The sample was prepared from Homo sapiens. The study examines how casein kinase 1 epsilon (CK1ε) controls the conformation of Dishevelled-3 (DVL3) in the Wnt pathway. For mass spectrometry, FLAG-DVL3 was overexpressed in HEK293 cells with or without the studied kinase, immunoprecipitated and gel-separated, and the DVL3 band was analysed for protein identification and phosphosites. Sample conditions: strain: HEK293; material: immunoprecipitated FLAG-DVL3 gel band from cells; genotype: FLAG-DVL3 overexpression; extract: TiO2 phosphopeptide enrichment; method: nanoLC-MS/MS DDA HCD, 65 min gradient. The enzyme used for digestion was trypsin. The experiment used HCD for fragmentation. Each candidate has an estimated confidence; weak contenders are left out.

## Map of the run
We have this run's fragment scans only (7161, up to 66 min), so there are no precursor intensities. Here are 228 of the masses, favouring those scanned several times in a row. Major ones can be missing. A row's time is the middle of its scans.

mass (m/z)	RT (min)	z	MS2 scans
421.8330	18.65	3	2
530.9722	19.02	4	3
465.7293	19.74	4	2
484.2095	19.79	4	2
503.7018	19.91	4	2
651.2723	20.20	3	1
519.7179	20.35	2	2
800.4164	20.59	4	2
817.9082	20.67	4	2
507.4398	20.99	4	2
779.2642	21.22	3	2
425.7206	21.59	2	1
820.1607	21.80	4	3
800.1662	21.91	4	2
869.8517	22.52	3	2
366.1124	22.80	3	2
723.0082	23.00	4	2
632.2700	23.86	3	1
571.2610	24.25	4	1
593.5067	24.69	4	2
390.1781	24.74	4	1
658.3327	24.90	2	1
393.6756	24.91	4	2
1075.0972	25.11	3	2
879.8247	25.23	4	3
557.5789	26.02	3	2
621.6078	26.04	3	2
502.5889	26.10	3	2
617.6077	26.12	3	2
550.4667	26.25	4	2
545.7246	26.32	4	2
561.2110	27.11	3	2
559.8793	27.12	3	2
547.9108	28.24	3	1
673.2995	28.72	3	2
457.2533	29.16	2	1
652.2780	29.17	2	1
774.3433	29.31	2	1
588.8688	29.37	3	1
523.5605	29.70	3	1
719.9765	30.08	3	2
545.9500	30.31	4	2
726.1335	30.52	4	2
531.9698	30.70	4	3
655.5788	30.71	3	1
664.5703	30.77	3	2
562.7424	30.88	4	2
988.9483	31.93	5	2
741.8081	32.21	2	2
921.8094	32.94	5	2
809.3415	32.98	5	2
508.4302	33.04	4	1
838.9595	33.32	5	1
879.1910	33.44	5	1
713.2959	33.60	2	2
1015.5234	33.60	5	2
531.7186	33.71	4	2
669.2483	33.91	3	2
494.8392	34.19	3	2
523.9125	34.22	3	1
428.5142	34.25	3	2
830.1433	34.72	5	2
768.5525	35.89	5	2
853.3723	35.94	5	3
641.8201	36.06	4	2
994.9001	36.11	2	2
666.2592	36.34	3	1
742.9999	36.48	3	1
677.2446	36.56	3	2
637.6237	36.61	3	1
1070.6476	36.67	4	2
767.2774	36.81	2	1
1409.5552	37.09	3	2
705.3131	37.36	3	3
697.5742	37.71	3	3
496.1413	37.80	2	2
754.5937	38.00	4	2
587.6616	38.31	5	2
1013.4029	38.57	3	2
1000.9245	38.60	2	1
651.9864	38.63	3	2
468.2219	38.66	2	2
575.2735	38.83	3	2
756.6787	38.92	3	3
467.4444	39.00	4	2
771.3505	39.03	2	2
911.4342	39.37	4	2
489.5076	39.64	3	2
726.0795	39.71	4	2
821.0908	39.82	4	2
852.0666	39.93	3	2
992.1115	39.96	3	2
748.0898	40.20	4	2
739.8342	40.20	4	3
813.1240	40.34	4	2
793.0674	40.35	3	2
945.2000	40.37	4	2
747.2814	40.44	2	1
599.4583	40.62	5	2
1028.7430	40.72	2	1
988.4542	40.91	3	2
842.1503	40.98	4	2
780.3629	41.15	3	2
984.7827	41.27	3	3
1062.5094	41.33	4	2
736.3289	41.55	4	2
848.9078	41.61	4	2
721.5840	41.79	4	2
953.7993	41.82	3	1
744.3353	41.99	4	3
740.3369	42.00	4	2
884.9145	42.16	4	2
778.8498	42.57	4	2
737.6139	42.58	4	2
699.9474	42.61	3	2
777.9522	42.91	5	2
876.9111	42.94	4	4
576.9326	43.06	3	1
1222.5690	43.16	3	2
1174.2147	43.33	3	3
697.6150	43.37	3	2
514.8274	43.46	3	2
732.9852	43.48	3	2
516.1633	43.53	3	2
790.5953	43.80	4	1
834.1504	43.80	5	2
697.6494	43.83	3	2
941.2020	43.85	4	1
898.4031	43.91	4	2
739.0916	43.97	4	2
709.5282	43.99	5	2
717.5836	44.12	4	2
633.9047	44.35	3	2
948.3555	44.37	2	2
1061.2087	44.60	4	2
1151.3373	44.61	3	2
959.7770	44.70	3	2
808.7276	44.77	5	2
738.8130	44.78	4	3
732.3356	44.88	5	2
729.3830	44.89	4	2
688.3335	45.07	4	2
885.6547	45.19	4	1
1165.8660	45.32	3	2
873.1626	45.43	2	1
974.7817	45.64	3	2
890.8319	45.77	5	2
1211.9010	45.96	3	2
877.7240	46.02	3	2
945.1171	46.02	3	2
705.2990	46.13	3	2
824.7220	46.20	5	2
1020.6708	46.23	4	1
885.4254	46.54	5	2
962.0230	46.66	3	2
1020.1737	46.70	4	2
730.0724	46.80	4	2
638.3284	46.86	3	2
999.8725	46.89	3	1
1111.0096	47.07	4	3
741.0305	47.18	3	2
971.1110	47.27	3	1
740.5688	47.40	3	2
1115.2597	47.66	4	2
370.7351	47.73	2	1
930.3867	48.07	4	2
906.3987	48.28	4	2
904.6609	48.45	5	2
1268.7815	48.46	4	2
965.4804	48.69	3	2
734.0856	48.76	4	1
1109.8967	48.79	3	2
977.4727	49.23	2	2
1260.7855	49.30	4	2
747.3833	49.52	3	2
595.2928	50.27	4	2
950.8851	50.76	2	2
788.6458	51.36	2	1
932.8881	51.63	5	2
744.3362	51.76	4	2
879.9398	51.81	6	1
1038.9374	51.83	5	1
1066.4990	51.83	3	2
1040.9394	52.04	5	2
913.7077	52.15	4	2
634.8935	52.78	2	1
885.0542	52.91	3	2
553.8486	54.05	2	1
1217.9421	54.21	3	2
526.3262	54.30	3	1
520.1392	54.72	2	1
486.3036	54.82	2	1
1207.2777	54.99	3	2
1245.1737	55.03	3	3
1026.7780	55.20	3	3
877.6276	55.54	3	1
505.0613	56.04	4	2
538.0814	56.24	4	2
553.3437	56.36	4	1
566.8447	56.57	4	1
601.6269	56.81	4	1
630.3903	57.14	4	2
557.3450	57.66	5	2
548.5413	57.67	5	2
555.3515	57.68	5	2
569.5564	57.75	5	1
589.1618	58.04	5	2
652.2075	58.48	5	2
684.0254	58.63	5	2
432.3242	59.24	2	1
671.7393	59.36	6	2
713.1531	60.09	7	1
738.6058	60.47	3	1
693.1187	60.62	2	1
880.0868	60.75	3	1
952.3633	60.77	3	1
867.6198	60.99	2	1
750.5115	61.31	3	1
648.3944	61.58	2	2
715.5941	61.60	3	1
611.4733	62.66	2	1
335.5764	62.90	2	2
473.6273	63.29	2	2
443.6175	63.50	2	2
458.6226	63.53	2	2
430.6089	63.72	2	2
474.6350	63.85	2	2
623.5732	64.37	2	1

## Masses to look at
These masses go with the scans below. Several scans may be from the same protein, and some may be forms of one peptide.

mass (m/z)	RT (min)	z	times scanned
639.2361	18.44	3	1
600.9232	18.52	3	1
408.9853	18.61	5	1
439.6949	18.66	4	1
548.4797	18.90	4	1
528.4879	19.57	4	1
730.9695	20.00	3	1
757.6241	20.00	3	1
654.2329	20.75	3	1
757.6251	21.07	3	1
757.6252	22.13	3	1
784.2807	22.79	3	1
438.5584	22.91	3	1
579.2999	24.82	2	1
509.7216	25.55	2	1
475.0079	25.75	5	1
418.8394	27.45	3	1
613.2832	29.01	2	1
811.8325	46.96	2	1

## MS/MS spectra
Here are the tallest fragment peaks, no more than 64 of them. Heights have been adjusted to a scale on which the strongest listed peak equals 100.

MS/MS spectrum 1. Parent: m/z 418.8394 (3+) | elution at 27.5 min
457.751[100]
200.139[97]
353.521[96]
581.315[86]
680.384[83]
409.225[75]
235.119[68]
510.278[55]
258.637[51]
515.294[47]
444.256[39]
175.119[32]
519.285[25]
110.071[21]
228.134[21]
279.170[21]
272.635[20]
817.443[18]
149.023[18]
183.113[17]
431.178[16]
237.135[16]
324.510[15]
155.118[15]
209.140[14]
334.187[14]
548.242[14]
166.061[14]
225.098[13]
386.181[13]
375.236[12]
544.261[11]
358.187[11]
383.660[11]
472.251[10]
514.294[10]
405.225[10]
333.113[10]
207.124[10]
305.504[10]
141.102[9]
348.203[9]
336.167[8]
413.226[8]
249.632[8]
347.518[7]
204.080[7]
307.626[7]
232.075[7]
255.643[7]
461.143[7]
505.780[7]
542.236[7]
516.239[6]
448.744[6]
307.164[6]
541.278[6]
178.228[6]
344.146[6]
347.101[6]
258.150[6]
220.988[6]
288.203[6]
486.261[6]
Candidate: SHHS[+79.9663]LAS[+79.9663]SLR
Estimated probability: 90%
Competing matches: SHHS[+79.9663]LASS[+79.9663]LR, probability 5%
Positional isomers that this scan does not fully resolve.
Source protein: Segment polarity protein dishevelled homolog DVL-3 (DVL3, Q92997)
Identified fragments for the leading candidate: Imm-H at 110.071, y1 at 175.119, b2 at 225.098, y5-H3PO4 2+ at 258.150, b5-H3PO4 2+ at 272.635, y2 at 288.203, b3-H2O at 344.146, y3 at 375.236, precursor-H3PO4 3+ at 386.181, b4-H3PO4 at 431.178, y4-H3PO4 at 444.256, y5-H3PO4 at 515.294, y4 at 542.236, b5-H3PO4 at 544.261

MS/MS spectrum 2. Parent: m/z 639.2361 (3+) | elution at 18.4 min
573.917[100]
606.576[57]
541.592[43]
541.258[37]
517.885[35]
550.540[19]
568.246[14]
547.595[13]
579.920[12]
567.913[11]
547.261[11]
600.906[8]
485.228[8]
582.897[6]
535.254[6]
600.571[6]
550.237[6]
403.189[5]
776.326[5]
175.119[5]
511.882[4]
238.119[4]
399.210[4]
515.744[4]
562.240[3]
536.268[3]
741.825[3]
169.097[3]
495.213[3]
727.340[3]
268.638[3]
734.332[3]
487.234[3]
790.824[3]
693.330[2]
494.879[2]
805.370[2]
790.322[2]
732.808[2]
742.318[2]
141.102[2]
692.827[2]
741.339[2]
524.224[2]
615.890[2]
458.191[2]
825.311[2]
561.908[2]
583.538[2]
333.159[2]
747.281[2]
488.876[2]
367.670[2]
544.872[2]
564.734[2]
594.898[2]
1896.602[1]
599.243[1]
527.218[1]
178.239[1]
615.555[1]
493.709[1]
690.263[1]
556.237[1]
Candidate: APS[+79.9663]ERS[+79.9663]GPAAS[+79.9663]EHSHR
Estimated probability: 99%
Source protein: Segment polarity protein dishevelled homolog DVL-3 (DVL3, Q92997)
Identified fragments: a2 at 141.102, b2 at 169.097, y1 at 175.119, b3-H3PO4 at 238.119, y4 2+ at 268.638, y5 2+ at 333.159, y6-H3PO4 2+ at 367.670, y3 at 399.210, y7-H3PO4 2+ at 403.189, b9-H3PO4 2+ at 458.191, y9-H3PO4 2+ at 487.234, b10-H3PO4 2+ at 493.709, y10-H3PO4 2+ at 515.744, y9-H2O 2+ at 527.218, y4 at 536.268, y10 2+ at 564.734, y11-H3PO4 2+ at 599.243, precursor-H3PO4 3+ at 606.576, y15 3+ at 615.555, y15 3+ 13C at 615.890, b6-H3PO4 at 690.263, y6-H3PO4 at 734.332, b7-H3PO4 at 747.281, y7-H3PO4 at 805.370, y14-H3PO4 2+ at 825.311

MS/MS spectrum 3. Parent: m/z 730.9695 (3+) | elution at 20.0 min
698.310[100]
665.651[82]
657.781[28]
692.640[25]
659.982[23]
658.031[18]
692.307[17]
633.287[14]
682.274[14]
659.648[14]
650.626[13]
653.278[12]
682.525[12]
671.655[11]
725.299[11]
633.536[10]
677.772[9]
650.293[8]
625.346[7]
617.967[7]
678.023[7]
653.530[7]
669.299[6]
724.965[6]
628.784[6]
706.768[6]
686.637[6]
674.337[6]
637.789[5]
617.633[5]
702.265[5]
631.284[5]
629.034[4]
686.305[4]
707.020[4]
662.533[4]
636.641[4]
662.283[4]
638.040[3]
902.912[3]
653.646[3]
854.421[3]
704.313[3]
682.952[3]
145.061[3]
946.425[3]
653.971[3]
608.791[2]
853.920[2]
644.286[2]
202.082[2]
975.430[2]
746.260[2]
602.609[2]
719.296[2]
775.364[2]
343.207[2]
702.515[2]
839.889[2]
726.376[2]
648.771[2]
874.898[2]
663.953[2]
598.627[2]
Candidate: SGGSGS[+79.9663]ESDHTTRS[+79.9663]SLRGPR
Estimated probability: 25%
Competing matches: SGGSGS[+79.9663]ESDHT[+79.9663]TRSSLRGPR, probability 15%; SGGSGS[+79.9663]ESDHTT[+79.9663]RSSLRGPR, probability 15%; SGGSGS[+79.9663]ESDHTTRSS[+79.9663]LRGPR, probability 15%
Positional isomers that this scan does not fully resolve.
Source protein: Segment polarity protein dishevelled homolog DVL-3 (DVL3, Q92997), if the peptide is right
Identified fragments for the leading candidate: b2 at 145.061, b3 at 202.082, y6 2+ at 343.207, y11-H3PO4 2+ at 625.346, y11 2+ at 674.337, y18 3+ at 682.952, precursor-H3PO4 3+ at 698.310, precursor-H2O 3+ at 724.965, precursor-NH3 3+ at 725.299, y13-H3PO4 2+ at 726.376, b9-H3PO4 at 746.260, y13 2+ at 775.364, y14 2+ at 839.889, y16-H3PO4 2+ at 902.912, y17-H3PO4 2+ at 946.425

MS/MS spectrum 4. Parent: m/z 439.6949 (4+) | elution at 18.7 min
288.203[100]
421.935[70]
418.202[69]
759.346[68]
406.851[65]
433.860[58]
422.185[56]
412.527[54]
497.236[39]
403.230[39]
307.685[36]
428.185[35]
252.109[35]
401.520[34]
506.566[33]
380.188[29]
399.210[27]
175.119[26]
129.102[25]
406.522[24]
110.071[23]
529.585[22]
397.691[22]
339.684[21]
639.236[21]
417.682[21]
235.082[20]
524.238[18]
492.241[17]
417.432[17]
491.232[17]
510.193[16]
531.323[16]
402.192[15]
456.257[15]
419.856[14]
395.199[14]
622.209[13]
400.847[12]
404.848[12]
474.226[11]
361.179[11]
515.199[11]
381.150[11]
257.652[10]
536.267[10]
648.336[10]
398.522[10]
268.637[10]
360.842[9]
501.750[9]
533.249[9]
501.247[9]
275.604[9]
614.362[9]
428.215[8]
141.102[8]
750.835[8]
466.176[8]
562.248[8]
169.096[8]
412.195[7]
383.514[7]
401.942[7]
Candidate: APSERS[+79.9663]GPAASEHSHR
Estimated probability: 40%
Competing matches: APS[+79.9663]ERSGPAASEHSHR, probability 35%; APSERSGPAAS[+79.9663]EHSHR, probability 20%
Positional isomers that this scan does not fully resolve.
Source protein: Segment polarity protein dishevelled homolog DVL-3 (DVL3, Q92997)
Identified fragments for the leading candidate: Imm-H at 110.071, a2 at 141.102, b2 at 169.096, y1 at 175.119, y4 2+ at 268.637, y3 at 399.210, y7 2+ at 412.195, b9-H3PO4 2+ at 418.202, y15 4+ at 421.935, y15 4+ 13C at 422.185, b11-H3PO4 2+ at 497.236, b5-NH3 at 524.238, y4 at 536.267, y15 3+ at 562.248, y13 2+ at 750.835

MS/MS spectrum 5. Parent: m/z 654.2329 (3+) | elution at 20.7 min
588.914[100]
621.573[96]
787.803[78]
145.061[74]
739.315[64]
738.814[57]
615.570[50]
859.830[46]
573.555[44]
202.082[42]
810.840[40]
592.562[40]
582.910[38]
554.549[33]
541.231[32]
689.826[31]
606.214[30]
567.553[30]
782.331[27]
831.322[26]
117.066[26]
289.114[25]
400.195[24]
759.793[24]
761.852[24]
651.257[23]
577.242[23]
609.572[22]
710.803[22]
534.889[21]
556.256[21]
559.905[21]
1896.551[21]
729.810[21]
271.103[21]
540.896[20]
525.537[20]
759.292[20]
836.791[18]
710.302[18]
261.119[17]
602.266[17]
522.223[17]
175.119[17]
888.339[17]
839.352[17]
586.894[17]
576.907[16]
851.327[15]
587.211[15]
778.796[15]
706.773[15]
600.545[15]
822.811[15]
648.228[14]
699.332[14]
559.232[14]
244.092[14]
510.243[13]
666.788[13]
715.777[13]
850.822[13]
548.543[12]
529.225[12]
Candidate: SGGSGSES[+79.9663]DHT[+79.9663]TRS[+79.9663]SLR
Estimated probability: 25%
Competing matches: SGGSGSES[+79.9663]DHT[+79.9663]T[+79.9663]RSSLR, probability 20%; SGGSGSES[+79.9663]DHT[+79.9663]TRSS[+79.9663]LR, probability 20%; SGGSGSES[+79.9663]DHTTRS[+79.9663]S[+79.9663]LR, probability 15%
Positional isomers that this scan does not fully resolve.
Source protein: Segment polarity protein dishevelled homolog DVL-3 (DVL3, Q92997), if the peptide is right
Identified fragments for the leading candidate: a2 at 117.066, b2 at 145.061, y1 at 175.119, b3 at 202.082, a4 at 261.119, b4-H2O at 271.103, b4 at 289.114, y6 2+ at 400.195, y8-H3PO4 2+ at 510.243, y8 2+ at 559.232, y14 3+ at 587.211, y15 3+ at 606.214, precursor-H3PO4 3+ at 621.573, precursor-H2O 3+ at 648.228, y10-H3PO4 2+ at 651.257, y11-H3PO4 2+ at 715.777, y12-H3PO4 2+ at 759.292, y12-H3PO4 2+ 13C at 759.793, y13-H3PO4 2+ at 787.803, y14-H3PO4 2+ at 831.322, y13 2+ at 836.791, y15-H3PO4 2+ at 859.830, y16-H3PO4 2+ at 888.339

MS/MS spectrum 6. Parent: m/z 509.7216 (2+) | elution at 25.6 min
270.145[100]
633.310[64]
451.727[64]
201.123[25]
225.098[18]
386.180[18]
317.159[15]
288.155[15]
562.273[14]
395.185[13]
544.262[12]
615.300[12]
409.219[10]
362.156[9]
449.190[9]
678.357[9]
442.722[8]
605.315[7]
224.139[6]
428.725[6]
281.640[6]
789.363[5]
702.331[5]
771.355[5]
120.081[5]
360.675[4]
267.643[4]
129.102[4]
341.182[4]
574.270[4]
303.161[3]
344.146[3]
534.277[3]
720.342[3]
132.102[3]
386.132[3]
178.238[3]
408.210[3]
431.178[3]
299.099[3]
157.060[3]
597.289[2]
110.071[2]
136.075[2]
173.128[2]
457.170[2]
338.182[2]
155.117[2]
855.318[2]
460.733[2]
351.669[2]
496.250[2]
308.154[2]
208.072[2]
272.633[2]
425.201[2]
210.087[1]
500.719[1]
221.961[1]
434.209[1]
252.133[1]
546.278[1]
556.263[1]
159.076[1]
Candidate: SHHSLASS[+79.9663]L
Estimated probability: 99%
Source protein: Segment polarity protein dishevelled homolog DVL-3 (DVL3, Q92997)
Identified fragments: Imm-H at 110.071, y1 at 132.102, int(AS) at 159.076, y2-H3PO4 at 201.123, b2 at 225.098, b5-H2O 2+ at 272.633, b5 2+ at 281.640, y3-H3PO4 at 288.155, y2 at 299.099, b6-H2O 2+ at 308.154, b6 2+ at 317.159, int(HSL) at 338.182, b3-H2O at 344.146, b7-H2O 2+ at 351.669, b7 2+ at 360.675, b3 at 362.156, y3 at 386.132, b8-H3PO4 2+ at 395.185, int(HSLA) at 409.219, b4-H2O at 431.178, b4 at 449.190, y4 at 457.170, precursor-H3PO4 2+ at 460.733, precursor-H2O 2+ at 500.719, a5 at 534.277, b5-H2O at 544.262, b5 at 562.273, a6 at 605.315, b6-H2O at 615.300, b6 at 633.310, b7-H2O at 702.331, b7 at 720.342, b8-H3PO4 at 789.363

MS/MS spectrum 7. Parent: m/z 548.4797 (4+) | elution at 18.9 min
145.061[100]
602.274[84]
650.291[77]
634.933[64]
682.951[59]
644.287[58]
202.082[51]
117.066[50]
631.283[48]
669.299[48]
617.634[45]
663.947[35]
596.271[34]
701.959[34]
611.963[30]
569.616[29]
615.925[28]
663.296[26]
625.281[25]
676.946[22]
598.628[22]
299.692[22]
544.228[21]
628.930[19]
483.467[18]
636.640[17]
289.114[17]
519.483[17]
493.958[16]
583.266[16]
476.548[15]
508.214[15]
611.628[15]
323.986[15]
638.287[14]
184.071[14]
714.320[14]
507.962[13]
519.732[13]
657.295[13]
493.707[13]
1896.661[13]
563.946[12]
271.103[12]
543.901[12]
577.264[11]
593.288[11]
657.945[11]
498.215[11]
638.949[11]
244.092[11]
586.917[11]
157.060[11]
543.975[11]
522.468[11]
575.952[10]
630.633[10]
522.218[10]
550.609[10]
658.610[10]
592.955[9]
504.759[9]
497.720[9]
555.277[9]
Candidate: SGGSGSESDHT[+79.9663]TRSS[+79.9663]LRGPR
Estimated probability: 20%
Competing matches: SGGSGS[+79.9663]ESDHTTRSS[+79.9663]LRGPR, probability 15%; SGGSGSES[+79.9663]DHTTRSS[+79.9663]LRGPR, probability 15%; SGGSGSESDHT[+79.9663]TRS[+79.9663]SLRGPR, probability 10%
Positional isomers that this scan does not fully resolve.
Source protein: Segment polarity protein dishevelled homolog DVL-3 (DVL3, Q92997), if the peptide is right
Identified fragments for the leading candidate: a2 at 117.066, b2 at 145.061, b3-H2O at 184.071, b3 at 202.082, b4-H2O at 271.103, b4 at 289.114, y5 2+ at 299.692, y11 3+ at 476.548, y8 2+ at 504.759, y13 3+ at 543.901, precursor-H2O 4+ at 543.975, precursor-NH3 4+ at 544.228, y9 2+ at 555.277, y14 3+ at 586.917, y15 3+ at 615.925, y16 3+ at 634.933, y17 3+ at 663.947, y18 3+ at 682.951, y19 3+ at 701.959, y11 2+ at 714.320

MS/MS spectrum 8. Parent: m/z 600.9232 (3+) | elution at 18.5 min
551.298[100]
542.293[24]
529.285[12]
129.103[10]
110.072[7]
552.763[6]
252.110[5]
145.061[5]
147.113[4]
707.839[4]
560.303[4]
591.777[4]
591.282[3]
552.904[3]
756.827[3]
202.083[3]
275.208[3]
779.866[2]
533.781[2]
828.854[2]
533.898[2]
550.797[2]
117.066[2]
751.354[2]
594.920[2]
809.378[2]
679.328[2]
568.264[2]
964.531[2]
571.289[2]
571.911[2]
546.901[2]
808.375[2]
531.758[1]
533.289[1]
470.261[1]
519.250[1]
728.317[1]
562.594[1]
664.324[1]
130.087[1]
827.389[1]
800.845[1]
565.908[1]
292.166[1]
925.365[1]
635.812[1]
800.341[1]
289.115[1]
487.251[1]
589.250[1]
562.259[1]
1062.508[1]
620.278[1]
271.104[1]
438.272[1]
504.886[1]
Candidate: SGGSGSESDHTTRSS[+79.9663]LR
Estimated probability: 35%
Competing matches: SGGSGSESDHTTRS[+79.9663]SLR, probability 30%; SGGSGSESDHTT[+79.9663]RSSLR, probability 20%; SGGSGSESDHT[+79.9663]TRSSLR, probability 15%
Positional isomers that this scan does not fully resolve.
Source protein: Segment polarity protein dishevelled homolog DVL-3 (DVL3, Q92997)
Identified fragments for the leading candidate: Imm-H at 110.072, a2 at 117.066, b2 at 145.061, b3 at 202.083, b4-H2O at 271.104, b4 at 289.115, y8-H3PO4 2+ at 470.261, y8 2+ at 519.250, y14 3+ at 533.898, y15 3+ at 552.904, precursor-H3PO4 3+ at 568.264, y10-H3PO4 2+ at 571.289, y16 3+ at 571.911, precursor-H2O 3+ at 594.920, y10 2+ at 620.278, y11-H3PO4 2+ at 635.812, y12-H3PO4 2+ at 679.328, y13-H3PO4 2+ at 707.839, y12 2+ at 728.317, y14-H3PO4 2+ at 751.354, y13 2+ at 756.827, y15-H3PO4 2+ at 779.866, y14 2+ at 800.341, y14 2+ 13C at 800.845, y16-H3PO4 2+ at 808.375, y15 2+ at 828.854

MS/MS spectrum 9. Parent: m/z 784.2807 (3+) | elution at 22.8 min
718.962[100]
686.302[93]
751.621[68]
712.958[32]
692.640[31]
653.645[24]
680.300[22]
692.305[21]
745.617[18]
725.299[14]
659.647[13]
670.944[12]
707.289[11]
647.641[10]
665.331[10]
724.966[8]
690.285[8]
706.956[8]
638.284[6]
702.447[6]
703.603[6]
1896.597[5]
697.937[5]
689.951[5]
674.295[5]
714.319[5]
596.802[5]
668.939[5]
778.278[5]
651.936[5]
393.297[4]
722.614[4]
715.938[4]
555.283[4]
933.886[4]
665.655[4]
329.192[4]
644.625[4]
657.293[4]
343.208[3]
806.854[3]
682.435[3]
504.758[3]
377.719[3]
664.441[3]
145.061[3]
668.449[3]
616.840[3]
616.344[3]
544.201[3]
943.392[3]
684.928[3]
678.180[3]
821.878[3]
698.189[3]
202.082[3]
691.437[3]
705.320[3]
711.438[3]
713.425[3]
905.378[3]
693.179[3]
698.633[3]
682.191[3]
Candidate: SGGS[+79.9663]GSES[+79.9663]DHT[+79.9663]TRS[+79.9663]SLRGPR
Estimated probability: 35%
Competing matches: SGGSGS[+79.9663]ES[+79.9663]DHT[+79.9663]TRS[+79.9663]SLRGPR, probability 25%; SGGS[+79.9663]GSES[+79.9663]DHT[+79.9663]TRSS[+79.9663]LRGPR, probability 10%; SGGS[+79.9663]GSES[+79.9663]DHTT[+79.9663]RS[+79.9663]SLRGPR, probability 5%
Positional isomers that this scan does not fully resolve.
Source protein: Segment polarity protein dishevelled homolog DVL-3 (DVL3, Q92997), if the peptide is right
Identified fragments for the leading candidate: b2 at 145.061, b3 at 202.082, y3 at 329.192, y6 2+ at 343.208, y7-H3PO4 2+ at 377.719, y8 2+ at 504.758, b7-H3PO4 at 544.201, y9 2+ at 555.283, y10-H3PO4 2+ at 596.802, y11-H3PO4 2+ at 665.331, y11-H2O 2+ at 705.320, y11 2+ at 714.319, precursor-H3PO4 3+ at 751.621, precursor-H2O 3+ at 778.278

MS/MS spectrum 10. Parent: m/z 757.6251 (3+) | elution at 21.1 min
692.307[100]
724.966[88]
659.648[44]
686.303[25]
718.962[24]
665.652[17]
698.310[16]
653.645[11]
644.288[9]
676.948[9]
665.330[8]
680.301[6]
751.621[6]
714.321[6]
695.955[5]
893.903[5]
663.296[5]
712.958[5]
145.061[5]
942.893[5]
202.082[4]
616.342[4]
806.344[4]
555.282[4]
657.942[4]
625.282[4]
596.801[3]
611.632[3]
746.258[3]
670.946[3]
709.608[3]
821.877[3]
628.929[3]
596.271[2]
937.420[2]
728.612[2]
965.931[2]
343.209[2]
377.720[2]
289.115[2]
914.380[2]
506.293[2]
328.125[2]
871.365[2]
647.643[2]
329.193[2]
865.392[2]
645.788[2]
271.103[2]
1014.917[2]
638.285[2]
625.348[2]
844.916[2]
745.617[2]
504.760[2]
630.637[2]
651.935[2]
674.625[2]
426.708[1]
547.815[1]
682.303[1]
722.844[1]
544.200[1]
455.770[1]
Candidate: SGGSGSES[+79.9663]DHT[+79.9663]TRS[+79.9663]SLRGPR
Estimated probability: 65%
Competing matches: SGGSGSES[+79.9663]DHT[+79.9663]TRSS[+79.9663]LRGPR, probability 15%; SGGSGS[+79.9663]ESDHT[+79.9663]TRS[+79.9663]SLRGPR, probability 10%
Positional isomers that this scan does not fully resolve.
Source protein: Segment polarity protein dishevelled homolog DVL-3 (DVL3, Q92997)
Identified fragments for the leading candidate: b2 at 145.061, b3 at 202.082, b4-H2O at 271.103, b4 at 289.115, b5-H2O at 328.125, y3 at 329.193, y6 2+ at 343.209, y7-H3PO4 2+ at 377.720, y7 2+ at 426.708, y8-H3PO4 2+ at 455.770, y8 2+ at 504.760, y9-H3PO4 2+ at 506.293, b7-H2O at 544.200, y9 2+ at 555.282, y10-H3PO4 2+ at 596.801, y10 2+ at 645.788, y11-H3PO4 2+ at 665.330, y18 3+ at 709.608, y11 2+ at 714.321, y12-H3PO4 2+ at 722.844, precursor-H3PO4 3+ at 724.966, y19 3+ at 728.612, b9-H3PO4 at 746.258, precursor-H2O 3+ at 751.621, y13-H3PO4 2+ at 806.344, y15-H3PO4 2+ at 914.380, y16-H3PO4 2+ at 942.893, y18-H3PO4 2+ at 1014.917

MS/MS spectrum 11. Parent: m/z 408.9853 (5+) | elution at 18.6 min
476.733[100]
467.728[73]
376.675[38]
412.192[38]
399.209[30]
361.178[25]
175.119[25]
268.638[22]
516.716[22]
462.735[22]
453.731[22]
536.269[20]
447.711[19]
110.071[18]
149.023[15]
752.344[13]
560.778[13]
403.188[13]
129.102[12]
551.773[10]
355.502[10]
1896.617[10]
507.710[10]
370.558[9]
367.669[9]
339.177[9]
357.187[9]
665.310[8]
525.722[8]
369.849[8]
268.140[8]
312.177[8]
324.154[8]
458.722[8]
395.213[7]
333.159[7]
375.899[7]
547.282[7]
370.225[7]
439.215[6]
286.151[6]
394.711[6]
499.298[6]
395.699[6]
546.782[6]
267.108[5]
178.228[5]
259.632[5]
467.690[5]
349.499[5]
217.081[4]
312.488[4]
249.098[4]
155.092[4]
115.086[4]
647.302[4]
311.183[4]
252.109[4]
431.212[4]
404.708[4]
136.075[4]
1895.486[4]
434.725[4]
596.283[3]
Against scan 2, this peptide measures about 125.20 Da heavier. The peaks in common include that scan's y1, y3, y4, y4 2+ and y5 2+.
Candidate: ERAPS[+79.9663]ERSGPAASEHSHR
Estimated probability: 80%
Competing matches: ERAPSERS[+79.9663]GPAASEHSHR, probability 20%
Positional isomers that this scan does not fully resolve.
Source protein: Segment polarity protein dishevelled homolog DVL-3 (DVL3, Q92997)
Identified fragments for the leading candidate: Imm-H at 110.071, y1 at 175.119, int(SE) at 217.081, int(EH-H2O) at 249.098, y4-H2O 2+ at 259.632, int(EH) at 267.108, b2-H2O at 268.140, y4 2+ at 268.638, b2 at 286.151, y2 at 312.177, y5-H2O 2+ at 324.154, y5 2+ at 333.159, b3-H2O at 339.177, b3 at 357.187, y6-H2O 2+ at 367.669, y6 2+ at 376.675, y3 at 399.209, y7-H2O 2+ at 403.188, b7-H3PO4 2+ at 404.708, y7 2+ at 412.192, y12 3+ at 431.212, y8 2+ at 447.711, b9-H3PO4 2+ at 476.733, b9-H2O 2+ at 516.716, b9 2+ at 525.722, y4 at 536.269, b11-H3PO4 2+ at 560.778, y5-H2O at 647.302, y5 at 665.310, y6 at 752.344

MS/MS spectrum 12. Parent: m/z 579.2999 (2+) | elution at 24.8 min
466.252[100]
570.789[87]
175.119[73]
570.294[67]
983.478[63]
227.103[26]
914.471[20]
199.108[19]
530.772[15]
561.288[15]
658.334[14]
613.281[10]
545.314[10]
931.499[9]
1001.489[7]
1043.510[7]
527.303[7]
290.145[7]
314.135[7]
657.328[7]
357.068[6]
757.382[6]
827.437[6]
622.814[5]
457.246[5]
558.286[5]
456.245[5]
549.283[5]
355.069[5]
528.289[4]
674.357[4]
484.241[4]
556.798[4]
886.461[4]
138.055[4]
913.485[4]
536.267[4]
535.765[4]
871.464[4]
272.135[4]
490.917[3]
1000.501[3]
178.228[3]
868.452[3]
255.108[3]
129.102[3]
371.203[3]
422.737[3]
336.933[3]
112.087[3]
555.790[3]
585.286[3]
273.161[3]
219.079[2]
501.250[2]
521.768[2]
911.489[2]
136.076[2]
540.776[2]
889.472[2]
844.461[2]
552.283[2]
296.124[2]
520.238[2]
Candidate: PESGLEVRDR
Estimated probability: 99%
Source protein: Segment polarity protein dishevelled homolog DVL-3 (DVL3, Q92997) (or a close relative)
Identified fragments: Imm-R-NH3 at 112.087, y1 at 175.119, a2 at 199.108, b2 at 227.103, y2-H2O at 272.135, y2 at 290.145, b3-H2O at 296.124, b3 at 314.135, int(VRD) at 371.203, y7 2+ at 422.737, a5 at 456.245, y8-H2O 2+ at 457.246, y8 2+ at 466.252, b5 at 484.241, y9-H2O 2+ at 521.768, y4-H2O at 527.303, y4-NH3 at 528.289, y9 2+ at 530.772, y4 at 545.314, precursor-H2O 2+ at 570.294, precursor-NH3 2+ at 570.789, a6 at 585.286, b6 at 613.281, y5-NH3 at 657.328, y5 at 674.357, y7-NH3 at 827.437, y7 at 844.461, b8 at 868.452, y8-H2O at 913.485, y8-NH3 at 914.471, y8 at 931.499, b9 at 983.478, y9-NH3 at 1043.510

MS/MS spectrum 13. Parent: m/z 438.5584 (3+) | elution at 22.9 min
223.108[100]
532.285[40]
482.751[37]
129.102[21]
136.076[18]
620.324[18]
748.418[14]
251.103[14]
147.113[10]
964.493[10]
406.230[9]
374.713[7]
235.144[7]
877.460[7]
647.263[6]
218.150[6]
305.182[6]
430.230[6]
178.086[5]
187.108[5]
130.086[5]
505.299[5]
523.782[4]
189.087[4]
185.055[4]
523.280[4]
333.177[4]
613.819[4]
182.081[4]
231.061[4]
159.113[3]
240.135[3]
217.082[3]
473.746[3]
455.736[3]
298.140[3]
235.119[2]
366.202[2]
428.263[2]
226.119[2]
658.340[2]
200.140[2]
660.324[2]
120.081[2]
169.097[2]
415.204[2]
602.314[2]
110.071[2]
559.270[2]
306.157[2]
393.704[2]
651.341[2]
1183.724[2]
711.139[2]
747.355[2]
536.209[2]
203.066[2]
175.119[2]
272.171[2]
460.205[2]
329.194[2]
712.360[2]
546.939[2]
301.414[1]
Candidate: SYVSEKDVTSAK
Estimated probability: 99%
Source protein: Leucine-rich PPR motif-containing protein, mitochondrial (LRPPRC, P42704)
Identified fragments: y1-H2O at 129.102, y1-NH3 at 130.086, Imm-Y at 136.076, y1 at 147.113, int(VS-CO) at 159.113, int(VS-H2O) at 169.097, int(VS) at 187.108, int(TS) at 189.087, y2-H2O at 200.140, int(SE) at 217.082, y2 at 218.150, a2 at 223.108, b2 at 251.103, y3 at 305.182, y7-NH3 2+ at 366.202, y7 2+ at 374.713, y4 at 406.230, y8-H2O 2+ at 430.230, int(SEKD) at 460.205, y9-H2O 2+ at 473.746, y9 2+ at 482.751, y5 at 505.299, y10-H2O 2+ at 523.280, y10-H2O 2+ 13C at 523.782, y10 2+ at 532.285, y6-H2O at 602.314, y11 2+ at 613.819, y6 at 620.324, y7 at 748.418, y8 at 877.460, y9 at 964.493

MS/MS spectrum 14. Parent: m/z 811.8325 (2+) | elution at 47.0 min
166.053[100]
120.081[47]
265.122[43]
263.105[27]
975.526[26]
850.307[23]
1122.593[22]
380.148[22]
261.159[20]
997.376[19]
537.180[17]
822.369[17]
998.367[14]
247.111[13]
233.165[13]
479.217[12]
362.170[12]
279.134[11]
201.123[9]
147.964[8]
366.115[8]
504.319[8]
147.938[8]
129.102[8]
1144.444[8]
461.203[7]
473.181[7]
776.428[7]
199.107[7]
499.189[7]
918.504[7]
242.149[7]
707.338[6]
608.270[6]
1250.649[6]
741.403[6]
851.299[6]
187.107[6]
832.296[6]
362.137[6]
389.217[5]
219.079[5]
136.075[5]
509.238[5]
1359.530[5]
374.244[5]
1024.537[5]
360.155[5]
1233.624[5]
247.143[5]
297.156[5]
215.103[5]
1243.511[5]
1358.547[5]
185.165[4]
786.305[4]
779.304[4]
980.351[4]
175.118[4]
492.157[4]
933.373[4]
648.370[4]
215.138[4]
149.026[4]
Candidate: M[+31.9898]AMGNPSEFFVDVM[+15.9949]
Estimated probability: 50%
Competing matches: MAM[+31.9898]GNPSEFFVDVM[+15.9949], probability 35%
Positional isomers that this scan does not fully resolve.
Source protein: Segment polarity protein dishevelled homolog DVL-3 (DVL3, Q92997) (or a close relative)
Identified fragments for the leading candidate: Imm-F at 120.081, y1 at 166.053, int(VD-CO) at 187.107, y2-CH4SO at 201.123, int(VD) at 215.103, y2-H2O at 247.111, int(FV) at 247.143, y2 at 265.122, y3-H2O at 362.137, int(FVD) at 362.170, b3 at 366.115, y3 at 380.148, y4-H2O at 461.203, y4 at 479.217, int(FFVD) at 509.238, b5 at 537.180, y5-H2O at 608.270, int(PSEFFV) at 707.338, b8-H2O at 832.296, b8 at 850.307, b9-NH3 at 980.351, b9 at 997.376, b10 at 1144.444, b11 at 1243.511, b12 at 1358.547

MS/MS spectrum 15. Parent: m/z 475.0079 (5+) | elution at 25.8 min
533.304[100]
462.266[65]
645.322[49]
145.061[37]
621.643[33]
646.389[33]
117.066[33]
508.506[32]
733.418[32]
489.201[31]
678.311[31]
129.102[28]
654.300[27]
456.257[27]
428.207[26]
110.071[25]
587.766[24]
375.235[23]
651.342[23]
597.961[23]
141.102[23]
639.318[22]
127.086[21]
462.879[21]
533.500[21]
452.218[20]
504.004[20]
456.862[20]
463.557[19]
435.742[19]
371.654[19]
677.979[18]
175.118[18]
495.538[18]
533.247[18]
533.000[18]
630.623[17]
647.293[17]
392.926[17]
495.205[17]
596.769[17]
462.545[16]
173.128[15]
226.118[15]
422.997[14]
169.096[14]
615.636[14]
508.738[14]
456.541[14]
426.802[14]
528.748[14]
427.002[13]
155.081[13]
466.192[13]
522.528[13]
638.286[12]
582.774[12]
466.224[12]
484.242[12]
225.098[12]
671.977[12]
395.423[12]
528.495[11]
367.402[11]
Candidate: SGPAAS[+79.9663]EHS[+79.9663]HRSHHSLASSLR
Estimated probability: 35%
Competing matches: SGPAAS[+79.9663]EHSHRS[+79.9663]HHSLASSLR, probability 25%; SGPAASEHS[+79.9663]HRS[+79.9663]HHSLASSLR, probability 25%
Positional isomers that this scan does not fully resolve.
Source protein: Segment polarity protein dishevelled homolog DVL-3 (DVL3, Q92997)
Identified fragments for the leading candidate: Imm-H at 110.071, a2 at 117.066, b2 at 145.061, y1 at 175.118, int(GPA) at 226.118, y3 at 375.235, y8 2+ at 435.742, y4 at 462.266, y5 at 533.304, y6 at 646.389, y7 at 733.418

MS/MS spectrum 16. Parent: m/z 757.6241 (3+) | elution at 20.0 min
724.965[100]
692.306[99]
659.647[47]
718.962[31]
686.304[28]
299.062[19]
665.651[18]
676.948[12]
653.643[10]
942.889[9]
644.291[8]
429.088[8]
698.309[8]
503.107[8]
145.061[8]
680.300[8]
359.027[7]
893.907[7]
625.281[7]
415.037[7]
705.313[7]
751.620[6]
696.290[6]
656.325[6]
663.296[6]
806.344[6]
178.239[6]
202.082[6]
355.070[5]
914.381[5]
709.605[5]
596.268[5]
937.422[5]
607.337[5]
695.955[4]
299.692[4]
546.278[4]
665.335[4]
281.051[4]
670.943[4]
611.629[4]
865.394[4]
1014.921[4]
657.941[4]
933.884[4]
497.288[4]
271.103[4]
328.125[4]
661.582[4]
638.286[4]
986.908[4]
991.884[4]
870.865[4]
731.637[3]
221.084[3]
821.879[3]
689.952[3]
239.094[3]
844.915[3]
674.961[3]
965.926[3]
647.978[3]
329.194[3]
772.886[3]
Candidate: SGGSGSESDHT[+79.9663]TRS[+79.9663]S[+79.9663]LRGPR
Estimated probability: 20%
Competing matches: SGGSGSESDHT[+79.9663]T[+79.9663]RSS[+79.9663]LRGPR, probability 20%; SGGSGSESDHT[+79.9663]T[+79.9663]RS[+79.9663]SLRGPR, probability 10%; SGGSGSES[+79.9663]DHTTRS[+79.9663]S[+79.9663]LRGPR, probability 10%
Positional isomers that this scan does not fully resolve.
Source protein: Segment polarity protein dishevelled homolog DVL-3 (DVL3, Q92997), if the peptide is right
Identified fragments for the leading candidate: b2 at 145.061, b3 at 202.082, b4-H2O at 271.103, y5 2+ at 299.692, b5-H2O at 328.125, y3 at 329.194, y9-H3PO4 2+ at 546.278, y11-H3PO4 2+ at 705.313, y18 3+ at 709.605, precursor-H3PO4 3+ at 724.965, precursor-H2O 3+ at 751.620, y13-H3PO4 2+ at 806.344, y14-H3PO4 2+ at 870.865, y16-H3PO4 2+ at 942.889, y16 2+ at 991.884, y18-H3PO4 2+ at 1014.921

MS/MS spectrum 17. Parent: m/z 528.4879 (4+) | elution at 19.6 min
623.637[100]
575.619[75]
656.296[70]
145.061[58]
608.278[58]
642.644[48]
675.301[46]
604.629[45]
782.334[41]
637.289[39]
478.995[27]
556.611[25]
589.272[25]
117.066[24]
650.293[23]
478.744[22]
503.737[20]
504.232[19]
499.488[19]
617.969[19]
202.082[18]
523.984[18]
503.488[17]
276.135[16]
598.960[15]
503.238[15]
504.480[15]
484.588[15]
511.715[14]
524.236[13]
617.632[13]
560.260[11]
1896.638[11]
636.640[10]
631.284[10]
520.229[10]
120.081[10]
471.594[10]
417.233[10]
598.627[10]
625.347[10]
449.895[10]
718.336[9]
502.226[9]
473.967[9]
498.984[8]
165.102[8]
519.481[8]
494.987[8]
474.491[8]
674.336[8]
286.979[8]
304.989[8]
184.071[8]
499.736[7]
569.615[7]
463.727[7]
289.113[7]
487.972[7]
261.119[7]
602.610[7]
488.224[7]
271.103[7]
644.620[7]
Candidate: SGGSGSESDHT[+79.9663]TRSSLRGPR
Estimated probability: 30%
Competing matches: SGGSGSESDHTTRS[+79.9663]SLRGPR, probability 20%; SGGSGSESDHTTRSS[+79.9663]LRGPR, probability 20%; SGGSGSESDHTT[+79.9663]RSSLRGPR, probability 20%
Positional isomers that this scan does not fully resolve.
Source protein: Segment polarity protein dishevelled homolog DVL-3 (DVL3, Q92997)
Identified fragments for the leading candidate: a2 at 117.066, b2 at 145.061, y3 2+ at 165.102, b3-H2O at 184.071, b3 at 202.082, a4 at 261.119, b4-H2O at 271.103, b4 at 289.113, y11 3+ at 449.895, precursor-H2O 4+ at 523.984, precursor-NH3 4+ at 524.236, y14 3+ at 560.260, y15 3+ at 589.272, y16 3+ at 608.278, y11-H3PO4 2+ at 625.347, y17 3+ at 637.289, y18 3+ at 656.296, y11 2+ at 674.336, y19 3+ at 675.301

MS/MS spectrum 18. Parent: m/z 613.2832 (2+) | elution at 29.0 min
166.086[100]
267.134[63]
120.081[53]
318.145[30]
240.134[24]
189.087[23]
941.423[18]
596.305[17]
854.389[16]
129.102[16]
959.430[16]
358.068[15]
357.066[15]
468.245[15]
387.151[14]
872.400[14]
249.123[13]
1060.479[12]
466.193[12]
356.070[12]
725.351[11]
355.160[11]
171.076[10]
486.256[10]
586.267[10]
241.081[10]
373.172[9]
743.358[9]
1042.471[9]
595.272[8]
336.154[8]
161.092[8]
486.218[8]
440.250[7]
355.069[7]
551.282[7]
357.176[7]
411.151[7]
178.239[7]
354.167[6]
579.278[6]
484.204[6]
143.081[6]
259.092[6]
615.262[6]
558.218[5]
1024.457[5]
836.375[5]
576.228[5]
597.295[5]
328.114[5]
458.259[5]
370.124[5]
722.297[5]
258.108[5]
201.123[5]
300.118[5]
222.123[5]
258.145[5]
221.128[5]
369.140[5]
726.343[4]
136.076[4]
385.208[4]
Candidate: EKDIQEESTF
Estimated probability: 99%
Source protein: Leucine-rich PPR motif-containing protein, mitochondrial (LRPPRC, P42704)
Identified fragments: Imm-F at 120.081, int(ST-CO) at 161.092, y1 at 166.086, int(ST-H2O) at 171.076, int(ST) at 189.087, b2-H2O at 240.134, int(EE-H2O) at 241.081, y2-H2O at 249.123, int(QE) at 258.108, b2 at 258.145, int(EE) at 259.092, y2 at 267.134, y3-H2O at 336.154, y3 at 354.167, b3-H2O at 355.160, int(DIQ) at 357.176, int(QEE-H2O) at 369.140, b3 at 373.172, int(QEE) at 387.151, a4 at 458.259, b4-H2O at 468.245, int(DIQE) at 486.218, b4 at 486.256, b5-H2O at 596.305, y6-H2O at 722.297, b6-H2O at 725.351, b6 at 743.358, b7-H2O at 854.389, b7 at 872.400, b8-H2O at 941.423, b8 at 959.430, b9-H2O at 1042.471, b9 at 1060.479

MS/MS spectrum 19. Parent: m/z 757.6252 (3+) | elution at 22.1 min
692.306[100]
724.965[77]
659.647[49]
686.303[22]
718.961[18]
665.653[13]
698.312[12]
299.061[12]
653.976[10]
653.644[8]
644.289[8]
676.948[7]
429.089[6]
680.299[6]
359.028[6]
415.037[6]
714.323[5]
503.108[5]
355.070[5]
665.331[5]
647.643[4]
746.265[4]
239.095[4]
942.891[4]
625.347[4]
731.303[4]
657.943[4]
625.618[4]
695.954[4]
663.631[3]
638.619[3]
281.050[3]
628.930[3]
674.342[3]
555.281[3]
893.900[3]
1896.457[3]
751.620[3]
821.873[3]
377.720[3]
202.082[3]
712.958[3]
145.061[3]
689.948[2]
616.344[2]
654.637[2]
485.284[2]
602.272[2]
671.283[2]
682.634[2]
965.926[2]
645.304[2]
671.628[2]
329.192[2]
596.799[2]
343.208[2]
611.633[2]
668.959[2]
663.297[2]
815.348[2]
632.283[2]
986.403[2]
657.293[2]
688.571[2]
Candidate: SGGSGS[+79.9663]ESDHT[+79.9663]TRS[+79.9663]SLRGPR
Estimated probability: 50%
Competing matches: SGGSGS[+79.9663]ESDHT[+79.9663]TRSS[+79.9663]LRGPR, probability 10%; SGGS[+79.9663]GSESDHT[+79.9663]TRS[+79.9663]SLRGPR, probability 10%; SGGSGS[+79.9663]ESDHT[+79.9663]T[+79.9663]RSSLRGPR, probability 5%
Positional isomers that this scan does not fully resolve.
Source protein: Segment polarity protein dishevelled homolog DVL-3 (DVL3, Q92997)
Identified fragments for the leading candidate: b2 at 145.061, b3 at 202.082, y3 at 329.192, y6 2+ at 343.208, y7-H3PO4 2+ at 377.720, y9 2+ at 555.281, y10-H3PO4 2+ at 596.799, y11-H3PO4 2+ at 665.331, y11 2+ at 714.323, precursor-H3PO4 3+ at 724.965, b9-H3PO4 at 746.265, precursor-H2O 3+ at 751.620, y13 2+ at 815.348, y16-H3PO4 2+ at 942.891, y17-H3PO4 2+ at 986.403

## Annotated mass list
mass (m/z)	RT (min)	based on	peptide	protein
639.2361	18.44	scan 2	APS[+79.9663]ERS[+79.9663]GPAAS[+79.9663]EHSHR	DVL3
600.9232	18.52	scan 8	SGGSGSESDHTTRSS[+79.9663]LR (site uncertain)	DVL3
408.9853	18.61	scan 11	ERAPS[+79.9663]ERSGPAASEHSHR (site uncertain)	DVL3
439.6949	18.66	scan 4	APSERS[+79.9663]GPAASEHSHR (site uncertain)	DVL3
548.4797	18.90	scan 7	SGGSGSESDHT[+79.9663]TRSS[+79.9663]LRGPR (only a guess)	DVL3, if the peptide is right
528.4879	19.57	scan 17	SGGSGSESDHT[+79.9663]TRSSLRGPR (site uncertain)	DVL3
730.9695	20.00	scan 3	SGGSGS[+79.9663]ESDHTTRS[+79.9663]SLRGPR (only a guess)	DVL3, if the peptide is right
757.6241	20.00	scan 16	SGGSGSESDHT[+79.9663]TRS[+79.9663]S[+79.9663]LRGPR (only a guess)	DVL3, if the peptide is right
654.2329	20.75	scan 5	SGGSGSES[+79.9663]DHT[+79.9663]TRS[+79.9663]SLR (only a guess)	DVL3, if the peptide is right
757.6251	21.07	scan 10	SGGSGSES[+79.9663]DHT[+79.9663]TRS[+79.9663]SLRGPR (site uncertain)	DVL3
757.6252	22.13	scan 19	SGGSGS[+79.9663]ESDHT[+79.9663]TRS[+79.9663]SLRGPR (site uncertain)	DVL3
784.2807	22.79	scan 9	SGGS[+79.9663]GSES[+79.9663]DHT[+79.9663]TRS[+79.9663]SLRGPR (only a guess)	DVL3, if the peptide is right
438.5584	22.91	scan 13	SYVSEKDVTSAK	LRPPRC
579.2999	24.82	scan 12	PESGLEVRDR	DVL3 (or a close relative)
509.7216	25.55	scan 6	SHHSLASS[+79.9663]L	DVL3
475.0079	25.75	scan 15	SGPAAS[+79.9663]EHS[+79.9663]HRSHHSLASSLR (site uncertain)	DVL3
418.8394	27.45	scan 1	SHHS[+79.9663]LAS[+79.9663]SLR (site uncertain)	DVL3
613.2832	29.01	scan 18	EKDIQEESTF	LRPPRC
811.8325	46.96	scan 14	M[+31.9898]AMGNPSEFFVDVM[+15.9949] (site uncertain)	DVL3 (or a close relative)

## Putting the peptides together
- Scans 1, 2, 4, 6, 8, 10, 11, 12, 14, 15, 17 and 19: 9 peptides of Segment polarity protein dishevelled homolog DVL-3 (DVL3, Q92997). These scans cover residues 422-431, 598-645 and 703-716 of its 716 residues. 2 of the peptides could also come from a close relative. Scans 3, 5, 7, 9 and 16 may belong here too.
- Scans 13 and 18: 2 peptides of Leucine-rich PPR motif-containing protein, mitochondrial (LRPPRC, P42704). These scans cover residues 65-74 and 1327-1338 of its 1394 residues.